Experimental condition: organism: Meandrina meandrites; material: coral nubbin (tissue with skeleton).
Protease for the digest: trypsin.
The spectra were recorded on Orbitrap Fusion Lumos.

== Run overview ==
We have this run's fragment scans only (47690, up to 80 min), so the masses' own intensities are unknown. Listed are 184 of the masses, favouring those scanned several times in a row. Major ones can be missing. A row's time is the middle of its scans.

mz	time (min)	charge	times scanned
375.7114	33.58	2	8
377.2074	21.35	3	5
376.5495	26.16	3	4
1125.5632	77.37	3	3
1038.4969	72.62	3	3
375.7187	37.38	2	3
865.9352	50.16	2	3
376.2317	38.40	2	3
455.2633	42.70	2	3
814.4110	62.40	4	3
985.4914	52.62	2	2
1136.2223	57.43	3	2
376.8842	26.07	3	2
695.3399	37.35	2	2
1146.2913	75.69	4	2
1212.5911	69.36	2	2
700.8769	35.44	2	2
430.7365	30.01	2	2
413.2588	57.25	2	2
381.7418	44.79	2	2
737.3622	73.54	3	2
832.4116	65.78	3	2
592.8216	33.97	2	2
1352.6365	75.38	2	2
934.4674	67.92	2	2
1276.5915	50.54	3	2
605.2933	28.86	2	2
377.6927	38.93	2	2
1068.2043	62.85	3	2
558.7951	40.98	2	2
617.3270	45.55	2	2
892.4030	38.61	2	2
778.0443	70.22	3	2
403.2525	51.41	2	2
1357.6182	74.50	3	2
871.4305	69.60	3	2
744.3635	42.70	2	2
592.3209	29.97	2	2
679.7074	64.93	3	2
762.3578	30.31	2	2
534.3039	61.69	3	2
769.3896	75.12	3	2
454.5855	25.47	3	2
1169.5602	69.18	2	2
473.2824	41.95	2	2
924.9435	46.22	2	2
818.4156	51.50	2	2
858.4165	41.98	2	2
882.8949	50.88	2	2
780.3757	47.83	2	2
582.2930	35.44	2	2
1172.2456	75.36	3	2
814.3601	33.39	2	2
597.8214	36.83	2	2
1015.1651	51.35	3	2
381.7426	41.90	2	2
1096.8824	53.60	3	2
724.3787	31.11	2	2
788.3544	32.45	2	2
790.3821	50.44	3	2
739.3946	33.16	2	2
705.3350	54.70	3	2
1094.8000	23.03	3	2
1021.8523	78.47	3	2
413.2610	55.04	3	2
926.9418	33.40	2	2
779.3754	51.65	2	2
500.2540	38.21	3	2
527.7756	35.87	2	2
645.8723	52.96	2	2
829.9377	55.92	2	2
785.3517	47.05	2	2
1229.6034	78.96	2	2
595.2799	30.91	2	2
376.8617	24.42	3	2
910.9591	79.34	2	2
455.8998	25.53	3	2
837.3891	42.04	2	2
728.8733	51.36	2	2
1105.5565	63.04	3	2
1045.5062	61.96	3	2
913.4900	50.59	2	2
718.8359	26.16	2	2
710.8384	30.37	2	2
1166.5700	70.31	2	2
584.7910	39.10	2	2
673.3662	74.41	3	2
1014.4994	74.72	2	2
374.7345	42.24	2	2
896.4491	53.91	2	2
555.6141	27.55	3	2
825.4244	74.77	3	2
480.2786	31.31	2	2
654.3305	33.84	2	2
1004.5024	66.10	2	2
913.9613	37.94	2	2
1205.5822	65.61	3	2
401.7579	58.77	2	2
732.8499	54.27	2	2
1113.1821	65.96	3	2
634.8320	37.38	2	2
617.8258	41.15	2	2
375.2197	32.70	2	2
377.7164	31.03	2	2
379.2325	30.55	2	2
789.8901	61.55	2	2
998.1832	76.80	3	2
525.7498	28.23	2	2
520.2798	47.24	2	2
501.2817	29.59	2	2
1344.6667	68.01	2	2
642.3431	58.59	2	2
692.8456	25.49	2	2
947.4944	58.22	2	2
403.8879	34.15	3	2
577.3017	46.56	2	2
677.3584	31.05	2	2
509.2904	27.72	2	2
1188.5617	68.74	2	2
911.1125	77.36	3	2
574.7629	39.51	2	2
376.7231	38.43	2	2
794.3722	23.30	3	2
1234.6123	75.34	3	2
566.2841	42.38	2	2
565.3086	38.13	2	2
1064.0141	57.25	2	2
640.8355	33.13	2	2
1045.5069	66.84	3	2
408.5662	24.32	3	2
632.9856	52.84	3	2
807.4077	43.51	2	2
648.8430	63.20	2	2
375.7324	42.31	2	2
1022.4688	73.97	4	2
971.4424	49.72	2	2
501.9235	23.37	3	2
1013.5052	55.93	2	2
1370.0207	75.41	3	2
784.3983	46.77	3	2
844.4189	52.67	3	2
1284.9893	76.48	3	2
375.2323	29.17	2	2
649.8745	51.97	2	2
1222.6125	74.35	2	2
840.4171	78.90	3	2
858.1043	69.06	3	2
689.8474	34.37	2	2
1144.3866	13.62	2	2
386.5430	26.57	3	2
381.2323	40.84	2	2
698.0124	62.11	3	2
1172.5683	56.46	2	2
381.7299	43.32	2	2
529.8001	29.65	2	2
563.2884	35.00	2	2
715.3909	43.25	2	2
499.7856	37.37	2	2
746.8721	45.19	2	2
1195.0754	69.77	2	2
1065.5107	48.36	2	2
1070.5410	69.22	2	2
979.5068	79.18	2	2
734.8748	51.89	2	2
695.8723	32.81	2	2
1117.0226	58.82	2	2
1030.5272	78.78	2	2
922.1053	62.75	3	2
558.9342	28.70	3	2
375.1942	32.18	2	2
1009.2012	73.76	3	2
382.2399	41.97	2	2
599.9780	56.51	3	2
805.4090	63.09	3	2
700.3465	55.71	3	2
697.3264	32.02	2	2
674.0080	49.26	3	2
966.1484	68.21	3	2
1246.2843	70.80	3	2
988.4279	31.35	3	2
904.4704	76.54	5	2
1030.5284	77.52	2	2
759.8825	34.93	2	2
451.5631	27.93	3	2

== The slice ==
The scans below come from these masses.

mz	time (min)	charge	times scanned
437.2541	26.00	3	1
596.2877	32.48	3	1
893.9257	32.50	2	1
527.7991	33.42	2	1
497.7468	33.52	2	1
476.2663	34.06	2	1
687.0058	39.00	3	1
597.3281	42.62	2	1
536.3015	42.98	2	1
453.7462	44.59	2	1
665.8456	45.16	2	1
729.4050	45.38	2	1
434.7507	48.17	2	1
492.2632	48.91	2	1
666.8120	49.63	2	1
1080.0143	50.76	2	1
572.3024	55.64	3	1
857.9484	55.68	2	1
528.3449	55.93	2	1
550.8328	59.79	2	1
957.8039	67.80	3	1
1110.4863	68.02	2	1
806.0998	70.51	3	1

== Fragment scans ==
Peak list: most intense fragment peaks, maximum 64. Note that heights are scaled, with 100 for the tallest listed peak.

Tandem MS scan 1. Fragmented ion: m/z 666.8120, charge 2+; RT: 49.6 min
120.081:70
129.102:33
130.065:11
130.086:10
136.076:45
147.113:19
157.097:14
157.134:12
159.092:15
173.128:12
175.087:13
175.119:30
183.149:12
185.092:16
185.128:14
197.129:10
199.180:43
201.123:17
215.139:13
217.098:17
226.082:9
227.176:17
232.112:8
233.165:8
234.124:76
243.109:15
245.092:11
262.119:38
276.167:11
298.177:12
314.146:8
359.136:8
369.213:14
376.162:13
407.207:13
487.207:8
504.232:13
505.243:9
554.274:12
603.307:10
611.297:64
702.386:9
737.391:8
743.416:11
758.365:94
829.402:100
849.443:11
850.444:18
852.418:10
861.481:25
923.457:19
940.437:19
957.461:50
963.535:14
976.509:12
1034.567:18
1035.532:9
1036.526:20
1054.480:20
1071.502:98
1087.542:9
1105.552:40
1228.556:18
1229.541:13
Shortlist:
- NFNQAFGFMTR (0.99)
Fragment matches: y1 at 175.12 | y2 at 276.17 | y3 at 407.21 | y4 at 554.27 | y5 at 611.30 | y6 at 758.37 | y7 at 829.40 | y8 at 957.46 | y9 at 1071.50 | b2 at 262.12 | b3 at 376.16 | y8-NH3 at 940.44 | y9-NH3 at 1054.48 | b2-NH3 at 245.09 | b3-NH3 at 359.14 | a2 at 234.12 | NQ internal at 243.11 | NQA internal at 314.15 | Imm-F at 120.08

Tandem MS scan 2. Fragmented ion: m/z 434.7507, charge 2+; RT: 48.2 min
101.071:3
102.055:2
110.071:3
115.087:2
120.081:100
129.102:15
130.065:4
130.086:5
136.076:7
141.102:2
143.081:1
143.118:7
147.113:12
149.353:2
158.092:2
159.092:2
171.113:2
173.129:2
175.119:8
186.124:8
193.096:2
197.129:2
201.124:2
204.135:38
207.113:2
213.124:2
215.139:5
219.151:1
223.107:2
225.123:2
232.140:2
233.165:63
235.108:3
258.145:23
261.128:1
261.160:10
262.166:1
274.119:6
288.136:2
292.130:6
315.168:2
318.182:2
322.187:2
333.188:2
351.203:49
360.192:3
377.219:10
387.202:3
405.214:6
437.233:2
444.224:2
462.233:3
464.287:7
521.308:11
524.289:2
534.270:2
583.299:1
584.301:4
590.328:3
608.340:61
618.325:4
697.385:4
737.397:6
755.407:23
Shortlist:
- LFSGLFGK (0.99)
Fragment matches: y1 at 147.11 | y2 at 204.14 | y3 at 351.20 | y4 at 464.29 | y5 at 521.31 | y6 at 608.34 | y7 at 755.41 | b2 at 261.16 | b4 at 405.21 | y1-H2O at 129.10 | y1-NH3 at 130.09 | y2-H2O at 186.12 | y6-H2O at 590.33 | y7-H2O at 737.40 | b4-H2O at 387.20 | a2 at 233.17 | a4 at 377.22 | GL-CO internal at 143.12 | GL internal at 171.11 | FS-CO internal at 207.11 | FS internal at 235.11 | SGL internal at 258.15 | FSG-H2O internal at 274.12 | FSG internal at 292.13 | GLF internal at 318.18 | Imm-F at 120.08

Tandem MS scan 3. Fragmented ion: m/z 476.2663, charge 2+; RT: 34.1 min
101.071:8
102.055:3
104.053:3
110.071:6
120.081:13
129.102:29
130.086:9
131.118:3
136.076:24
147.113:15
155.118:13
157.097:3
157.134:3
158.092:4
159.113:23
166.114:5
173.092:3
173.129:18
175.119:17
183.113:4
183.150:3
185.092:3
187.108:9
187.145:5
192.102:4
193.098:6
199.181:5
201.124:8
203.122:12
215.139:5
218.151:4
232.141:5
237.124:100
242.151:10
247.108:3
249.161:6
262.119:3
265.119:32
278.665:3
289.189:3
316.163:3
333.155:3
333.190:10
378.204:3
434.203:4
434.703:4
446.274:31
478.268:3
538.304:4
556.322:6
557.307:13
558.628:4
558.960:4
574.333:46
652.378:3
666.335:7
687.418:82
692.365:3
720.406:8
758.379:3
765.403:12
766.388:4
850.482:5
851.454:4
Shortlist:
- TYLQLTGR (0.99)
Fragment matches: y1 at 175.12 | y2 at 232.14 | y3 at 333.19 | y4 at 446.27 | y5 at 574.33 | y6 at 687.42 | y7 at 850.48 | b2 at 265.12 | b3 at 378.20 | y1-NH3 at 158.09 | y3-NH3 at 316.16 | y5-H2O at 556.32 | y5-NH3 at 557.31 | y5-H2O 2+ at 278.67 | b2-H2O at 247.11 | a2 at 237.12 | LT-CO internal at 187.15 | LT internal at 215.14 | LQ internal at 242.15 | Imm-Q at 101.07 | Imm-Y at 136.08

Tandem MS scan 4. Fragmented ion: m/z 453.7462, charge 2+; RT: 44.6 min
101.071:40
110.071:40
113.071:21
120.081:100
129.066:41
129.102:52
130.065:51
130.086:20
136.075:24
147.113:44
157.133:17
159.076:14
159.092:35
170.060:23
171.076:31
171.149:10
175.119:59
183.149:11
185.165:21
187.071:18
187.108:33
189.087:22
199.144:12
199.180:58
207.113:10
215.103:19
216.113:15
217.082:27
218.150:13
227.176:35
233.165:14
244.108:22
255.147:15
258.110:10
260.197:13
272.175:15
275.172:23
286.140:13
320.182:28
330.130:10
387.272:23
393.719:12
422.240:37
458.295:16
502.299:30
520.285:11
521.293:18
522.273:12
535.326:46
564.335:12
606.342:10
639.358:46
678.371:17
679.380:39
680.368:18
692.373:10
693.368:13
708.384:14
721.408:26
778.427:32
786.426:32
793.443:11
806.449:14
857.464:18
Shortlist:
- GAGWLFGAK (0.99)
Fragment matches: y1 at 147.11 | y2 at 218.15 | y3 at 275.17 | y4 at 422.24 | y5 at 535.33 | y6 at 721.41 | y7 at 778.43 | b2 at 129.07 | y1-H2O at 129.10 | y1-NH3 at 130.09 | a2 at 101.07 | Imm-F at 120.08 | Imm-W at 159.09

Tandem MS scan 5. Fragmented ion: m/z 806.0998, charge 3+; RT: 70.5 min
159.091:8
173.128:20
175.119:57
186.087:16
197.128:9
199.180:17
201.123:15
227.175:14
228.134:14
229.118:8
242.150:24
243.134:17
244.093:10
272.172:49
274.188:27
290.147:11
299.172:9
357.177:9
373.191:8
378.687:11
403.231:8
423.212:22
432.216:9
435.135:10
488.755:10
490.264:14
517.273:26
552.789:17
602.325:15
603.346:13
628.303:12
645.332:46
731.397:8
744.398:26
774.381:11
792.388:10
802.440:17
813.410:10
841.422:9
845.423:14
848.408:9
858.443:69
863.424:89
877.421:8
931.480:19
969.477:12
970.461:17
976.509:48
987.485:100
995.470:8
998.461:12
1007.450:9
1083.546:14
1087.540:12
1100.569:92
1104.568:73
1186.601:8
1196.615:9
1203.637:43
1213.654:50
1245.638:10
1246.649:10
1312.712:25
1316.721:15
Shortlist:
- KFDVNTSAIQVLIENVQNLDR (0.99)
Fragment matches: y1 at 175.12 | y2 at 290.15 | y3 at 403.23 | y4 at 517.27 | y5 at 645.33 | y6 at 744.40 | y7 at 858.44 | y8 at 987.49 | y9 at 1100.57 | y10 at 1213.65 | y11 at 1312.71 | b4 at 490.26 | b7 at 792.39 | b8 at 863.42 | b8 2+ at 432.22 | b9 at 976.51 | b9 2+ at 488.76 | b10 at 1104.57 | b10 2+ at 552.79 | b11 at 1203.64 | b11 2+ at 602.33 | b12 at 1316.72 | y5-NH3 at 628.30 | y7-NH3 at 841.42 | y8-H2O at 969.48 | y8-NH3 at 970.46 | y9-NH3 at 1083.55 | y10-NH3 at 1196.62 | b3-H2O at 373.19 | b7-H2O at 774.38 | b8-H2O 2+ at 423.21 | b10-NH3 at 1087.54 | b11-NH3 at 1186.60 | LI-CO internal at 199.18 | LD-CO internal at 201.12 | LI internal at 227.18 | QV internal at 228.13 | LD internal at 229.12 | IQ internal at 242.15 | IE internal at 243.13 | EN internal at 244.09 | IEN internal at 357.18

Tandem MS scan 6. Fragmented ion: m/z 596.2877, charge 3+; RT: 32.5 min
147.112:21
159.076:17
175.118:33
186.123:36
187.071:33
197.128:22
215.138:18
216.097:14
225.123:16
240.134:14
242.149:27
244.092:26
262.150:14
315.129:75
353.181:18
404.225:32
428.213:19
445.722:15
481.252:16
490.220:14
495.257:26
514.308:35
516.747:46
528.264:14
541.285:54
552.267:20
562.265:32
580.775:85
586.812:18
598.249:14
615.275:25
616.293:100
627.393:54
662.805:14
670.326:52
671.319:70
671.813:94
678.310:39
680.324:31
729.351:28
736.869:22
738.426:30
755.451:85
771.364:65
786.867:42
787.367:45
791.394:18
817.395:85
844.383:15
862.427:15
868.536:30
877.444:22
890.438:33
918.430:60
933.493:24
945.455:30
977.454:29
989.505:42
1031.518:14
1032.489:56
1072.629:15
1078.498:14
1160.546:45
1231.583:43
Shortlist:
- ADQLQAGASQFEHSAAR (0.99)
Fragment matches: y1 at 175.12 | y4 at 404.23 | y5 at 541.29 | y6 at 670.33 | y7 at 817.40 | y8 at 945.46 | y9 at 1032.49 | y9 2+ at 516.75 | y10 2+ at 552.27 | y11 at 1160.55 | y11 2+ at 580.78 | y12 at 1231.58 | y12 2+ at 616.29 | y13 2+ at 680.32 | y14 2+ at 736.87 | b2 at 187.07 | b3 at 315.13 | b4 at 428.21 | y13-H2O 2+ at 671.32 | y13-NH3 2+ at 671.81 | a2 at 159.08 | SQ internal at 216.10 | QL internal at 242.15 | DQ internal at 244.09

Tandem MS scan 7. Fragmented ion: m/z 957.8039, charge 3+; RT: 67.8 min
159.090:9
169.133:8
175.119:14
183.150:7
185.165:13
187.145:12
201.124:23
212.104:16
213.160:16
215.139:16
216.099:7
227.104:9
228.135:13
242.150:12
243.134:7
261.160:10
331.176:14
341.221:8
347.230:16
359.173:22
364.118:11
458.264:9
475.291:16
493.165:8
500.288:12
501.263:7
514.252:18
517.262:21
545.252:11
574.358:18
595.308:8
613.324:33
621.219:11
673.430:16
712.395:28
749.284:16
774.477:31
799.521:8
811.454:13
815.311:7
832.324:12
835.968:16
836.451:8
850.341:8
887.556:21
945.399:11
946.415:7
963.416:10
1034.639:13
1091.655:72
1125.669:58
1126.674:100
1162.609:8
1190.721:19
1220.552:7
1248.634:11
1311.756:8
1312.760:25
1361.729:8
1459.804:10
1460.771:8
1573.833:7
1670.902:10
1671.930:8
Shortlist:
- TDM(+15.99)EQQTIEGASTSDAVGFITVVQSLK (0.99)
Fragment matches: y3 at 347.23 | y4 at 475.29 | y5 at 574.36 | y6 at 673.43 | y7 at 774.48 | y8 at 887.56 | y9 at 1034.64 | y10 at 1091.66 | y11 at 1190.72 | b3 at 364.12 | b4 at 493.17 | b5 at 621.22 | b6 at 749.28 | b7 at 850.34 | b8 at 963.42 | y4-NH3 at 458.26 | b7-H2O at 832.32 | b8-H2O at 945.40 | GAS internal at 216.10 | AVG internal at 228.14

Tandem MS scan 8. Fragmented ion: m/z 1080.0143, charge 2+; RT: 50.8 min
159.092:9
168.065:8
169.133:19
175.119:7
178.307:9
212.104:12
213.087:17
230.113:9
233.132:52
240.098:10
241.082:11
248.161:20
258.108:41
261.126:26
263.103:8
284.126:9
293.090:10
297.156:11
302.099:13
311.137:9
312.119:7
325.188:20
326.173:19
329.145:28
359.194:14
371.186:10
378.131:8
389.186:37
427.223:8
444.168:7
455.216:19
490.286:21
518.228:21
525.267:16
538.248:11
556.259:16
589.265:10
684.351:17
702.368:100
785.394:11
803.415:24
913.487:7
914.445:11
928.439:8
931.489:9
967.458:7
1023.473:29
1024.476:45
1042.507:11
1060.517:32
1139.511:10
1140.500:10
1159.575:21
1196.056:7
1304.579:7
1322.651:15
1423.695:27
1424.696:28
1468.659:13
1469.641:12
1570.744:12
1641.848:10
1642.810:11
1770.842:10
Shortlist:
- M(+15.99)IQEAFTYVEQTPDLETK (0.99)
Fragment matches: y2 at 248.16 | y4 at 490.29 | y6 at 702.37 | y7 at 803.42 | y9 at 1060.52 | y10 at 1159.58 | y11 at 1322.65 | y12 at 1423.70 | y15 at 1770.84 | b2 at 261.13 | b3 at 389.19 | b4 at 518.23 | b5 at 589.27 | y3-H2O at 359.19 | y6-H2O at 684.35 | y8-NH3 at 914.45 | y9-H2O at 1042.51 | b3-CH4SO at 325.19 | b5-CH4SO at 525.27 | a2 at 233.13 | QT-H2O internal at 212.10 | PD internal at 213.09 | QT internal at 230.11 | QE-H2O internal at 240.10 | QE internal at 258.11 | QEA-H2O internal at 311.14 | PDL internal at 326.17 | QEA internal at 329.15 | PDLE internal at 455.22 | PDLET internal at 556.26 | y12 isotope at 1424.70

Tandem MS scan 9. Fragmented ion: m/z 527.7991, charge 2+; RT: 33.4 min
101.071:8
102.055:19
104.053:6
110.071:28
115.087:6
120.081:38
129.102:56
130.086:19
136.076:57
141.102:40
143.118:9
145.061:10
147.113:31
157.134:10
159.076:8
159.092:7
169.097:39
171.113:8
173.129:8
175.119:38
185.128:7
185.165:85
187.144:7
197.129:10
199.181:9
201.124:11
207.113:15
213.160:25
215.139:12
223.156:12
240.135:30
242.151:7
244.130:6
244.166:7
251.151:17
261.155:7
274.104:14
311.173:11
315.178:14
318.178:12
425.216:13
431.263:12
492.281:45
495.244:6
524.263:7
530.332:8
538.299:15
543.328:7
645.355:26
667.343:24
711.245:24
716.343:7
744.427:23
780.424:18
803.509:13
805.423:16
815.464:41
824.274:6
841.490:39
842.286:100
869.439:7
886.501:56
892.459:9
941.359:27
Shortlist:
- APAAVDVLGNK (0.99)
Fragment matches: y1 at 147.11 | y2 at 261.16 | y3 at 318.18 | y4 at 431.26 | y5 at 530.33 | y6 at 645.36 | y7 at 744.43 | y8 at 815.46 | y9 at 886.50 | y10 2+ at 492.28 | b2 at 169.10 | b3 at 240.14 | b4 at 311.17 | y1-H2O at 129.10 | y1-NH3 at 130.09 | y2-NH3 at 244.13 | a2 at 141.10 | AAV internal at 242.15

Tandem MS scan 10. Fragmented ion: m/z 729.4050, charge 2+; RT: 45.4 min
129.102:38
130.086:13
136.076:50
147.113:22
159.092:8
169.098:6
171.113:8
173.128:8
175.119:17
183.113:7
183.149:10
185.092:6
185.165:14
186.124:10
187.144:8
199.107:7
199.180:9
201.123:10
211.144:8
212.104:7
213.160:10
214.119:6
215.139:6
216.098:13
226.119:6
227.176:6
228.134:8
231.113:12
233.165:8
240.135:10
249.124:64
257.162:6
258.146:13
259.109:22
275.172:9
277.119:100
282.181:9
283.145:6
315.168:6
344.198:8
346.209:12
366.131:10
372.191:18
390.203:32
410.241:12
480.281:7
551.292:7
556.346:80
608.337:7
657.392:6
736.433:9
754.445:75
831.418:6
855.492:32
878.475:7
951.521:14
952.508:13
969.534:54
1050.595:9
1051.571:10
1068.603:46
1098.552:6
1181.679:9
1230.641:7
Shortlist:
- EFIVNTPTPLAQK (0.99)
Fragment matches: y1 at 147.11 | y2 at 275.17 | y3 at 346.21 | y5 at 556.35 | y6 at 657.39 | y7 at 754.45 | y8 at 855.49 | y9 at 969.53 | y10 at 1068.60 | y11 at 1181.68 | b2 at 277.12 | b3 at 390.20 | y1-H2O at 129.10 | y1-NH3 at 130.09 | y2-H2O at 257.16 | y2-NH3 at 258.15 | y7-H2O at 736.43 | y9-H2O at 951.52 | y9-NH3 at 952.51 | y10-H2O at 1050.60 | y10-NH3 at 1051.57 | b2-H2O at 259.11 | b3-H2O at 372.19 | a2 at 249.12 | TP-CO internal at 171.11 | PL-CO internal at 183.15 | IV-CO internal at 185.17 | VN-CO internal at 186.12 | TP internal at 199.11 | PL internal at 211.14 | IV internal at 213.16 | VN internal at 214.12 | NT internal at 216.10 | PLA internal at 282.18 | VNT internal at 315.17 | PLAQ internal at 410.24 | PTPLA internal at 480.28 | PTPLAQ internal at 608.34

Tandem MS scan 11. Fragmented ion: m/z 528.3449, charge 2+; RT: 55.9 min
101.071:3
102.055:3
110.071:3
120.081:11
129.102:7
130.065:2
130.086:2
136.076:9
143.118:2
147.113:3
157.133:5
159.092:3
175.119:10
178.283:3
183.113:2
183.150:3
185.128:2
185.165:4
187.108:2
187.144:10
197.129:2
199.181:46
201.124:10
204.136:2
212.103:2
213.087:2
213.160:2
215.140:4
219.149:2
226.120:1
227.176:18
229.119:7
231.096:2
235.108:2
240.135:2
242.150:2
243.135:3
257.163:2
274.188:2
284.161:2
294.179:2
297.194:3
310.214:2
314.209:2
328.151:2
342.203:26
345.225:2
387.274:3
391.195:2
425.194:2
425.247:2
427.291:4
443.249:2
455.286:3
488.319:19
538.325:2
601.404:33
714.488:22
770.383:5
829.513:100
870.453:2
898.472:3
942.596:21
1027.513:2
Shortlist:
- ILDLITIVR (0.99)
Fragment matches: y1 at 175.12 | y2 at 274.19 | y3 at 387.27 | y4 at 488.32 | y5 at 601.40 | y6 at 714.49 | y7 at 829.51 | y8 at 942.60 | b2 at 227.18 | b3 at 342.20 | b4 at 455.29 | y2-NH3 at 257.16 | a2 at 199.18 | a3 at 314.21 | a4 at 427.29 | IV-CO internal at 185.17 | IT-CO internal at 187.14 | IT-H2O internal at 197.13 | LD-CO internal at 201.12 | IV internal at 213.16 | IT internal at 215.14 | LD internal at 229.12 | DLIT internal at 443.25

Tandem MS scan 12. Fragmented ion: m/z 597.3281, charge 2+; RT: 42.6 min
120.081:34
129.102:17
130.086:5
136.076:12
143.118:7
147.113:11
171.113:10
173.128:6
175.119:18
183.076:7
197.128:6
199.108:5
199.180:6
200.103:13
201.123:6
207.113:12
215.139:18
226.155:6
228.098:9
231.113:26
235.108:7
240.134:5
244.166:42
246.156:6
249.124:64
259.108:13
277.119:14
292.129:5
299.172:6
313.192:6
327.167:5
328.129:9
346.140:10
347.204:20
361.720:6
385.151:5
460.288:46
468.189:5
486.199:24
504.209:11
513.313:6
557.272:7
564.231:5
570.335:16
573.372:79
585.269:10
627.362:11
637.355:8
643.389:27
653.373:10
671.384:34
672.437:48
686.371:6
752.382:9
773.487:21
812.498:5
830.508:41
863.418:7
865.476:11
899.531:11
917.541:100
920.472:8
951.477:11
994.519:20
Shortlist:
- EFSGTVILTAR (0.99)
Fragment matches: y1 at 175.12 | y2 at 246.16 | y3 at 347.20 | y4 at 460.29 | y5 at 573.37 | y6 at 672.44 | y7 at 773.49 | y8 at 830.51 | y9 at 917.54 | b2 at 277.12 | y8-H2O at 812.50 | y9-H2O at 899.53 | b2-H2O at 259.11 | b3-H2O at 346.14 | b5-H2O at 504.21 | a2 at 249.12 | TV-CO internal at 173.13 | LT-H2O internal at 197.13 | TV internal at 201.12 | FS-CO internal at 207.11 | LT internal at 215.14 | FS internal at 235.11 | FSG internal at 292.13 | Imm-F at 120.08

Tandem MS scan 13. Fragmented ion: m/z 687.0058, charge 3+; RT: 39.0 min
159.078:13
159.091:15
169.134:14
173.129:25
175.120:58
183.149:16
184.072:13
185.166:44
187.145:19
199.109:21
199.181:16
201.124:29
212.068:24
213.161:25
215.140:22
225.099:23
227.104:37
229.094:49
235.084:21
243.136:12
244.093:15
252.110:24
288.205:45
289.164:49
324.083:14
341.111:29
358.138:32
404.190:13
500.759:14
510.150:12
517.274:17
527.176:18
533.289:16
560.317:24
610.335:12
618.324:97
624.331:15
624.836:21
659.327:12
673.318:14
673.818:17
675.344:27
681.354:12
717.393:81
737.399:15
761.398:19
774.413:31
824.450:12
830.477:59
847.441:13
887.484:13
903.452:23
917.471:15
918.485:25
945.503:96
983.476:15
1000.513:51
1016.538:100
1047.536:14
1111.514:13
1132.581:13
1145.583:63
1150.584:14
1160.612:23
Shortlist:
- NHYATPEINEKLDMLNR selected as M+1 (0.65)
Fragment matches: y1 at 175.12 | y2 at 289.16 | y4 at 533.29 | y6 at 761.40 | y9 at 1132.58 | b2 at 252.11 | b2-NH3 at 235.08

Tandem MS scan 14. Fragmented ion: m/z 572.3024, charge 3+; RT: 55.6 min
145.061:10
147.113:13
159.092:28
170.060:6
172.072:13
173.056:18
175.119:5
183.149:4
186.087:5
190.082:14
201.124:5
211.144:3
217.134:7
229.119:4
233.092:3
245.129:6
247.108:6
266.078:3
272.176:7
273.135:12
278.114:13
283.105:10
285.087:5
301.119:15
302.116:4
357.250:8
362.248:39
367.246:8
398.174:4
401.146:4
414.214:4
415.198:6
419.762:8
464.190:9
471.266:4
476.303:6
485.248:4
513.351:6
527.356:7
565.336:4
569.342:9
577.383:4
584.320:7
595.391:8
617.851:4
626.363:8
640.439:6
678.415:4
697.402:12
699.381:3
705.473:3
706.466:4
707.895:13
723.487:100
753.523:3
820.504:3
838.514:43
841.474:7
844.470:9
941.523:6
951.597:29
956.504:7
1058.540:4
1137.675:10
Shortlist:
- DGQYNWLDPLRPIK (0.99)
Fragment matches: y1 at 147.11 | y3 at 357.25 | y4 at 513.35 | y6 at 723.49 | y6 2+ at 362.25 | y7 at 838.51 | y7 2+ at 419.76 | y8 at 951.60 | y8 2+ at 476.30 | y9 at 1137.68 | y9 2+ at 569.34 | y10 2+ at 626.36 | y11 2+ at 707.90 | b2 at 173.06 | y6-NH3 at 706.47 | y7-H2O at 820.50 | y10-NH3 2+ at 617.85 | y11-NH3 2+ at 699.38 | b3-H2O at 283.11 | a2 at 145.06 | PL-CO internal at 183.15 | GQ internal at 186.09 | LD-CO internal at 201.12 | PL internal at 211.14 | LD internal at 229.12 | YN internal at 278.11 | PLR internal at 367.25 | NWL internal at 414.21 | WLD internal at 415.20 | YNW internal at 464.19 | PLRPI internal at 577.38 | Imm-W at 159.09
Further peaks fit a co-eluting peptide: SDPFLVFYR/2 at m/z 572.30, with y1 at 175.12 | y3 at 485.25 | y4 at 584.32 | y5 at 697.40 | y6 at 844.47 | y7 at 941.52

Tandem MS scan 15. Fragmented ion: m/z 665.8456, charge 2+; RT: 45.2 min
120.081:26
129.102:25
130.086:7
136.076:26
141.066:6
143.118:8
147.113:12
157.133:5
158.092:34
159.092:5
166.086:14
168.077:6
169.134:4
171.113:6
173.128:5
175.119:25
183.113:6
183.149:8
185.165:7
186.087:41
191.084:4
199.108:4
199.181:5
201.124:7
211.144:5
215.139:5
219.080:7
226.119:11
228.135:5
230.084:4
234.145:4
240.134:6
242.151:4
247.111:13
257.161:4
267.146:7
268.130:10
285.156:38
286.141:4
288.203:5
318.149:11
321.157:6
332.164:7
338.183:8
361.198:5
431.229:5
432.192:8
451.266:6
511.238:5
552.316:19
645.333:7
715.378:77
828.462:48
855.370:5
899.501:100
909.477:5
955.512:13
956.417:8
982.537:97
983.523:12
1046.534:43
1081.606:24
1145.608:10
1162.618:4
Shortlist:
- NAVM(+15.99)AIYTIYR (0.99)
Fragment matches: y1 at 175.12 | y2 at 338.18 | y3 at 451.27 | y4 at 552.32 | y5 at 715.38 | y6 at 828.46 | y7 at 899.50 | y8 at 1046.53 | y9 at 1145.61 | b2 at 186.09 | b3 at 285.16 | b4 at 432.19 | y2-NH3 at 321.16 | y8-CH4SO at 982.54 | y9-CH4SO at 1081.61 | b2-H2O at 168.08 | b3-H2O at 267.15 | b3-NH3 at 268.13 | a2 at 158.09 | a3 at 257.16 | AV-CO internal at 143.12 | AV internal at 171.11 | M(+15.99)A-CO internal at 191.08 | TI internal at 215.14 | M(+15.99)A internal at 219.08 | VM(+15.99) internal at 247.11 | AVM(+15.99) internal at 318.15 | M(+15.99)AI internal at 332.16 | VM(+15.99)AI internal at 431.23 | Imm-Y at 136.08

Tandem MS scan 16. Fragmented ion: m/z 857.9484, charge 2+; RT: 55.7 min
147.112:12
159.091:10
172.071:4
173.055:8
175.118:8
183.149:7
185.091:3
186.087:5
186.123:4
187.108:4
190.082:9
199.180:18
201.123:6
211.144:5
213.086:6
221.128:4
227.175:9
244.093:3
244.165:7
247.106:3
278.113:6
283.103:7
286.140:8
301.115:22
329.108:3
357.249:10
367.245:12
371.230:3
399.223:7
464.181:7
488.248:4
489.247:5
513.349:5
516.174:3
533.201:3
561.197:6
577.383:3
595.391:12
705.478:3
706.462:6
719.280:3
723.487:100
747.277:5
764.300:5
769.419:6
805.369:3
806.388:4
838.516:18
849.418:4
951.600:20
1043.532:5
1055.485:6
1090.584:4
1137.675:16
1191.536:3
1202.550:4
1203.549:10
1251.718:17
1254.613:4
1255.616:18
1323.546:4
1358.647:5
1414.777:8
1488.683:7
The same neutral mass as scan 14, at another charge and at about the same time. The peaks in common include scan 14's b2, y1, y3, y4, y6, y7, y8 and y9.
Shortlist:
- DGQYNWLDPLRPIK (0.99)
Fragment matches: y1 at 147.11 | y3 at 357.25 | y4 at 513.35 | y6 at 723.49 | y7 at 838.52 | y8 at 951.60 | y9 at 1137.68 | y10 at 1251.72 | y11 at 1414.78 | b2 at 173.06 | b3 at 301.12 | b4 at 464.18 | b6 at 764.30 | b10 at 1202.55 | b11 at 1358.65 | y6-NH3 at 706.46 | b3-H2O at 283.10 | b5-NH3 at 561.20 | b6-NH3 at 747.28 | PL-CO internal at 183.15 | DP-CO internal at 185.09 | GQ internal at 186.09 | PL internal at 211.14 | DP internal at 213.09 | YN internal at 278.11 | PLR internal at 367.25 | PLRPI internal at 577.38 | Imm-W at 159.09

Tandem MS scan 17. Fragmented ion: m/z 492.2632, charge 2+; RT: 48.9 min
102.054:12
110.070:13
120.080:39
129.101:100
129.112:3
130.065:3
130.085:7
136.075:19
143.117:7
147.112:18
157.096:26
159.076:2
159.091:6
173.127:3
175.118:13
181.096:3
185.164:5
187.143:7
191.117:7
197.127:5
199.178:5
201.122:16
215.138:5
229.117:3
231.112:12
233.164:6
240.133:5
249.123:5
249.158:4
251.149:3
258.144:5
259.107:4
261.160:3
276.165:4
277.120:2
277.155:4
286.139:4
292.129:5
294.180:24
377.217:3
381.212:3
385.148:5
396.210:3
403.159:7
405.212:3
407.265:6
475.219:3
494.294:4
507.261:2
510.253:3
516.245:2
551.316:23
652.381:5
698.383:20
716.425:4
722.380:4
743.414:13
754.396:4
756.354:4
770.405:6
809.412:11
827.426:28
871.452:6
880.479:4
Shortlist:
- GVEFGSLFK (0.99)
Fragment matches: y1 at 147.11 | y2 at 294.18 | y3 at 407.27 | y4 at 494.29 | y5 at 551.32 | y5 2+ at 276.17 | y6 at 698.38 | y7 at 827.43 | b2 at 157.10 | b3 at 286.14 | y1-NH3 at 130.09 | y2-NH3 at 277.16 | y7-H2O at 809.41 | y7-H2O 2+ at 405.21 | a2 at 129.10 | a3 at 258.14 | SL-CO internal at 173.13 | SL internal at 201.12 | VE internal at 229.12 | LF-CO internal at 233.16 | LF internal at 261.16 | FGS internal at 292.13 | Imm-E at 102.05 | Imm-F at 120.08

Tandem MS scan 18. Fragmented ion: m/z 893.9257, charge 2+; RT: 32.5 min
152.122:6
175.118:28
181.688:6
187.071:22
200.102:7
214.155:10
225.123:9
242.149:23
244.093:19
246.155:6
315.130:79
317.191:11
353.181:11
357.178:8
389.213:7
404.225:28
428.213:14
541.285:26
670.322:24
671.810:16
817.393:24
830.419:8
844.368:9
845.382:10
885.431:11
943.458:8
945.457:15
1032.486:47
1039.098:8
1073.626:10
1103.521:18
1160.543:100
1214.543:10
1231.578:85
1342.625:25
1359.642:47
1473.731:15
Same neutral mass as scan 6, at another charge and at about the same time. Recurring here: scan 6's y4, y5, y6, y7, y8, y9, y11 and y12.
Shortlist:
- ADQLQAGASQFEHSAAR (0.99)
Fragment matches: y1 at 175.12 | y2 at 246.16 | y3 at 317.19 | y4 at 404.23 | y5 at 541.29 | y6 at 670.32 | y7 at 817.39 | y8 at 945.46 | y9 at 1032.49 | y10 at 1103.52 | y11 at 1160.54 | y12 at 1231.58 | y13 at 1359.64 | b2 at 187.07 | b3 at 315.13 | b4 at 428.21 | y12-NH3 at 1214.54 | y13-NH3 at 1342.63 | y13-NH3 2+ at 671.81 | QA internal at 200.10 | QL-CO internal at 214.16 | QL internal at 242.15 | DQ internal at 244.09 | DQL internal at 357.18

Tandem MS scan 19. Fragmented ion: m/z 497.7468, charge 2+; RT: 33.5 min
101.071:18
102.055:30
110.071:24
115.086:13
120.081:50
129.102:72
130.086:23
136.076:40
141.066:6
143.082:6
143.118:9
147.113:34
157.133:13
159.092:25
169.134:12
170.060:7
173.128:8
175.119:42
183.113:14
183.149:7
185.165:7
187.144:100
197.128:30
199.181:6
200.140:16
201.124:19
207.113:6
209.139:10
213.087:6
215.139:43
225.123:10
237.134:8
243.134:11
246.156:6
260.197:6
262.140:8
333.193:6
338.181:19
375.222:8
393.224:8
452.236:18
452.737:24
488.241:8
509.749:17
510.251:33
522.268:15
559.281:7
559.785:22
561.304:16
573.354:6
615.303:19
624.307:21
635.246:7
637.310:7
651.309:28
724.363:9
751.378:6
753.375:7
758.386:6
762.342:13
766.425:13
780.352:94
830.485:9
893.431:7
Shortlist:
- TLEEEFAR (0.99)
Fragment matches: y1 at 175.12 | y2 at 246.16 | y3 at 393.22 | y4 at 522.27 | y5 at 651.31 | y6 at 780.35 | y7 at 893.43 | b2 at 215.14 | y6-H2O at 762.34 | b2-H2O at 197.13 | a2 at 187.14 | Imm-E at 102.06 | Imm-F at 120.08

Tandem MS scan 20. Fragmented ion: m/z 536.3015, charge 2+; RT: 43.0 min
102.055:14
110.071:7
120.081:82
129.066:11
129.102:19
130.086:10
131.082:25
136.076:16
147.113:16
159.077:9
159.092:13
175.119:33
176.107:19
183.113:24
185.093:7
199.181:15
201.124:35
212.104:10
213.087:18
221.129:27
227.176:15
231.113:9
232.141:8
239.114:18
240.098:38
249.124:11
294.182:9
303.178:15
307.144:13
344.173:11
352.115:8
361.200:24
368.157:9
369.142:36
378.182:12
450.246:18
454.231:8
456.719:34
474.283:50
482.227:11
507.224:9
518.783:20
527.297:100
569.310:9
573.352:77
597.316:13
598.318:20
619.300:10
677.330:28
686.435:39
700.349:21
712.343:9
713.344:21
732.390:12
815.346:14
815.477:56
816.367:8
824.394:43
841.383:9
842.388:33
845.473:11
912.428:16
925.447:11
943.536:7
Shortlist:
- QQEIVLWR (0.99)
Fragment matches: y1 at 175.12 | y2 at 361.20 | y3 at 474.28 | y4 at 573.35 | y5 at 686.44 | y6 at 815.48 | y7 at 943.54 | b5 at 598.32 | y2-NH3 at 344.17 | b2-H2O at 239.11 | b2-NH3 at 240.10 | b3-H2O at 368.16 | b3-NH3 at 369.14 | b4-NH3 at 482.23 | prec-H2O 2+ at 527.30 | Imm-E at 102.06 | Imm-W at 159.09

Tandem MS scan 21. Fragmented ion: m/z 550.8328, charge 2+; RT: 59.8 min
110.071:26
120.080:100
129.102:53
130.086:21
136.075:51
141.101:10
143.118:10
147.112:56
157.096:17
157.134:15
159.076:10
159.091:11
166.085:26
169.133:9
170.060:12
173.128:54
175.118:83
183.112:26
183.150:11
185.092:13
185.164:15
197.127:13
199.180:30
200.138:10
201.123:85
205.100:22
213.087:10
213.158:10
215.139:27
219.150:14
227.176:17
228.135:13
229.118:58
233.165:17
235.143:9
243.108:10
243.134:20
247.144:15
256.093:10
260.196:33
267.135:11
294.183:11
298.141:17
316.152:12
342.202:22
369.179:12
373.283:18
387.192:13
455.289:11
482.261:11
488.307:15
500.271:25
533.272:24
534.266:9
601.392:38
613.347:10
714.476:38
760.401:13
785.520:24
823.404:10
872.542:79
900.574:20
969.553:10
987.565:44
Shortlist:
- LDSALLDILK (0.99)
Fragment matches: y1 at 147.11 | y2 at 260.20 | y3 at 373.28 | y4 at 488.31 | y5 at 601.39 | y6 at 714.48 | y7 at 785.52 | y8 at 872.54 | y9 at 987.57 | b2 at 229.12 | b3 at 316.15 | b4 at 387.19 | b5 at 500.27 | b6 at 613.35 | y1-H2O at 129.10 | y1-NH3 at 130.09 | y9-H2O at 969.55 | b3-H2O at 298.14 | b4-H2O at 369.18 | b5-H2O at 482.26 | a2 at 201.12 | SA internal at 159.08 | LL-CO internal at 199.18 | LL internal at 227.18 | LLD internal at 342.20 | LLDI internal at 455.29

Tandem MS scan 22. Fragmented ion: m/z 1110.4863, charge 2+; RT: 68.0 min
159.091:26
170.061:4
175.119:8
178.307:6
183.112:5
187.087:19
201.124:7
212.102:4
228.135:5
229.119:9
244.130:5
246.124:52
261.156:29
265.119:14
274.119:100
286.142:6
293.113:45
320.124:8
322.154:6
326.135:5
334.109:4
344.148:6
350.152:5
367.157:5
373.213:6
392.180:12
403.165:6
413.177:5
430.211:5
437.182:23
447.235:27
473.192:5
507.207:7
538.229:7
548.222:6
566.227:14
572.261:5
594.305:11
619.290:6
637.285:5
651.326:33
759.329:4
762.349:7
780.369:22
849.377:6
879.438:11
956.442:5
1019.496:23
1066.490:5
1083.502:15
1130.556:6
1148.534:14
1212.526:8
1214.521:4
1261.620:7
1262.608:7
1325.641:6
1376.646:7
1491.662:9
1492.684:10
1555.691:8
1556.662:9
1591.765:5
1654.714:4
Shortlist:
- SWYEVEDLEGMVEGFWNK selected as M+2 (0.90)
Fragment matches: y2 at 261.16 | y3 at 447.24 | y4 at 594.31 | y5 at 651.33 | y6 at 780.37 | y7 at 879.44 | b2 at 274.12 | b3 at 437.18 | b4 at 566.23 | y2-NH3 at 244.13 | y3-NH3 at 430.21 | a2 at 246.12 | a4 at 538.23 | EV-CO internal at 201.12 | EV internal at 229.12 | YE-CO internal at 265.12 | VEG internal at 286.14 | YE internal at 293.11 | WY-CO internal at 322.15 | VED-H2O internal at 326.14 | VED internal at 344.15 | WY internal at 350.15 | YEV internal at 392.18 | EVED internal at 473.19 | Imm-W at 159.09

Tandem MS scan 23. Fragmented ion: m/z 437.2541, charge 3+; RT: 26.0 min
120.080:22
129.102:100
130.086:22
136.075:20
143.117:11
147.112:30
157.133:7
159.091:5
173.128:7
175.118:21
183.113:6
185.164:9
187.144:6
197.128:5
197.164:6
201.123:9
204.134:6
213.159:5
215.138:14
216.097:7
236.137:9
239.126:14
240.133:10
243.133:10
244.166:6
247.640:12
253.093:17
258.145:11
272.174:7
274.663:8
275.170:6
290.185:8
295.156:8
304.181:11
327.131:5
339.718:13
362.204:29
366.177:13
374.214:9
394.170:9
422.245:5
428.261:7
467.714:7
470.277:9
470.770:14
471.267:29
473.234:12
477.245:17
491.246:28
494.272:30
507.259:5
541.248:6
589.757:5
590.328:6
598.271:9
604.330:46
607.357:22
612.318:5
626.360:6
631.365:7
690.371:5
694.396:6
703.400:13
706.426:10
Shortlist:
- KLHDLVLESQK (0.99)
Fragment matches: y1 at 147.11 | y2 at 275.17 | y3 at 362.20 | y4 at 491.25 | y5 at 604.33 | y6 at 703.40 | b4 at 494.27 | b4 2+ at 247.64 | b5 at 607.36 | b5 2+ at 304.18 | b6 at 706.43 | y1-H2O at 129.10 | y1-NH3 at 130.09 | y2-NH3 at 258.15 | y4-H2O at 473.23 | b4-NH3 at 477.25 | b4-NH3 2+ at 239.13 | b5-NH3 at 590.33 | LHD internal at 366.18

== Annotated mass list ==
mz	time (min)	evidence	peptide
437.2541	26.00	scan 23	KLHDLVLESQK
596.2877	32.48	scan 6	ADQLQAGASQFEHSAAR
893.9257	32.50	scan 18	ADQLQAGASQFEHSAAR
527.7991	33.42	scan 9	APAAVDVLGNK
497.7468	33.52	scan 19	TLEEEFAR
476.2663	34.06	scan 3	TYLQLTGR
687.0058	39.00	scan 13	NHYATPEINEKLDMLNR selected as M+1 (uncertain)
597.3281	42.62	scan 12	EFSGTVILTAR
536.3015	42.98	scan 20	QQEIVLWR
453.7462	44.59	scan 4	GAGWLFGAK
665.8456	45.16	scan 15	NAVM(+15.99)AIYTIYR
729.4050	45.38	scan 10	EFIVNTPTPLAQK
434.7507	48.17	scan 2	LFSGLFGK
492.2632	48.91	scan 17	GVEFGSLFK
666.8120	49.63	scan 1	NFNQAFGFMTR
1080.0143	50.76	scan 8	M(+15.99)IQEAFTYVEQTPDLETK
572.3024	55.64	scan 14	DGQYNWLDPLRPIK
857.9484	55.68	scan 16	DGQYNWLDPLRPIK
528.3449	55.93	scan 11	ILDLITIVR
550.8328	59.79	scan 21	LDSALLDILK
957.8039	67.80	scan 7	TDM(+15.99)EQQTIEGASTSDAVGFITVVQSLK
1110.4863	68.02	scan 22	SWYEVEDLEGMVEGFWNK selected as M+2
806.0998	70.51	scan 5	KFDVNTSAIQVLIENVQNLDR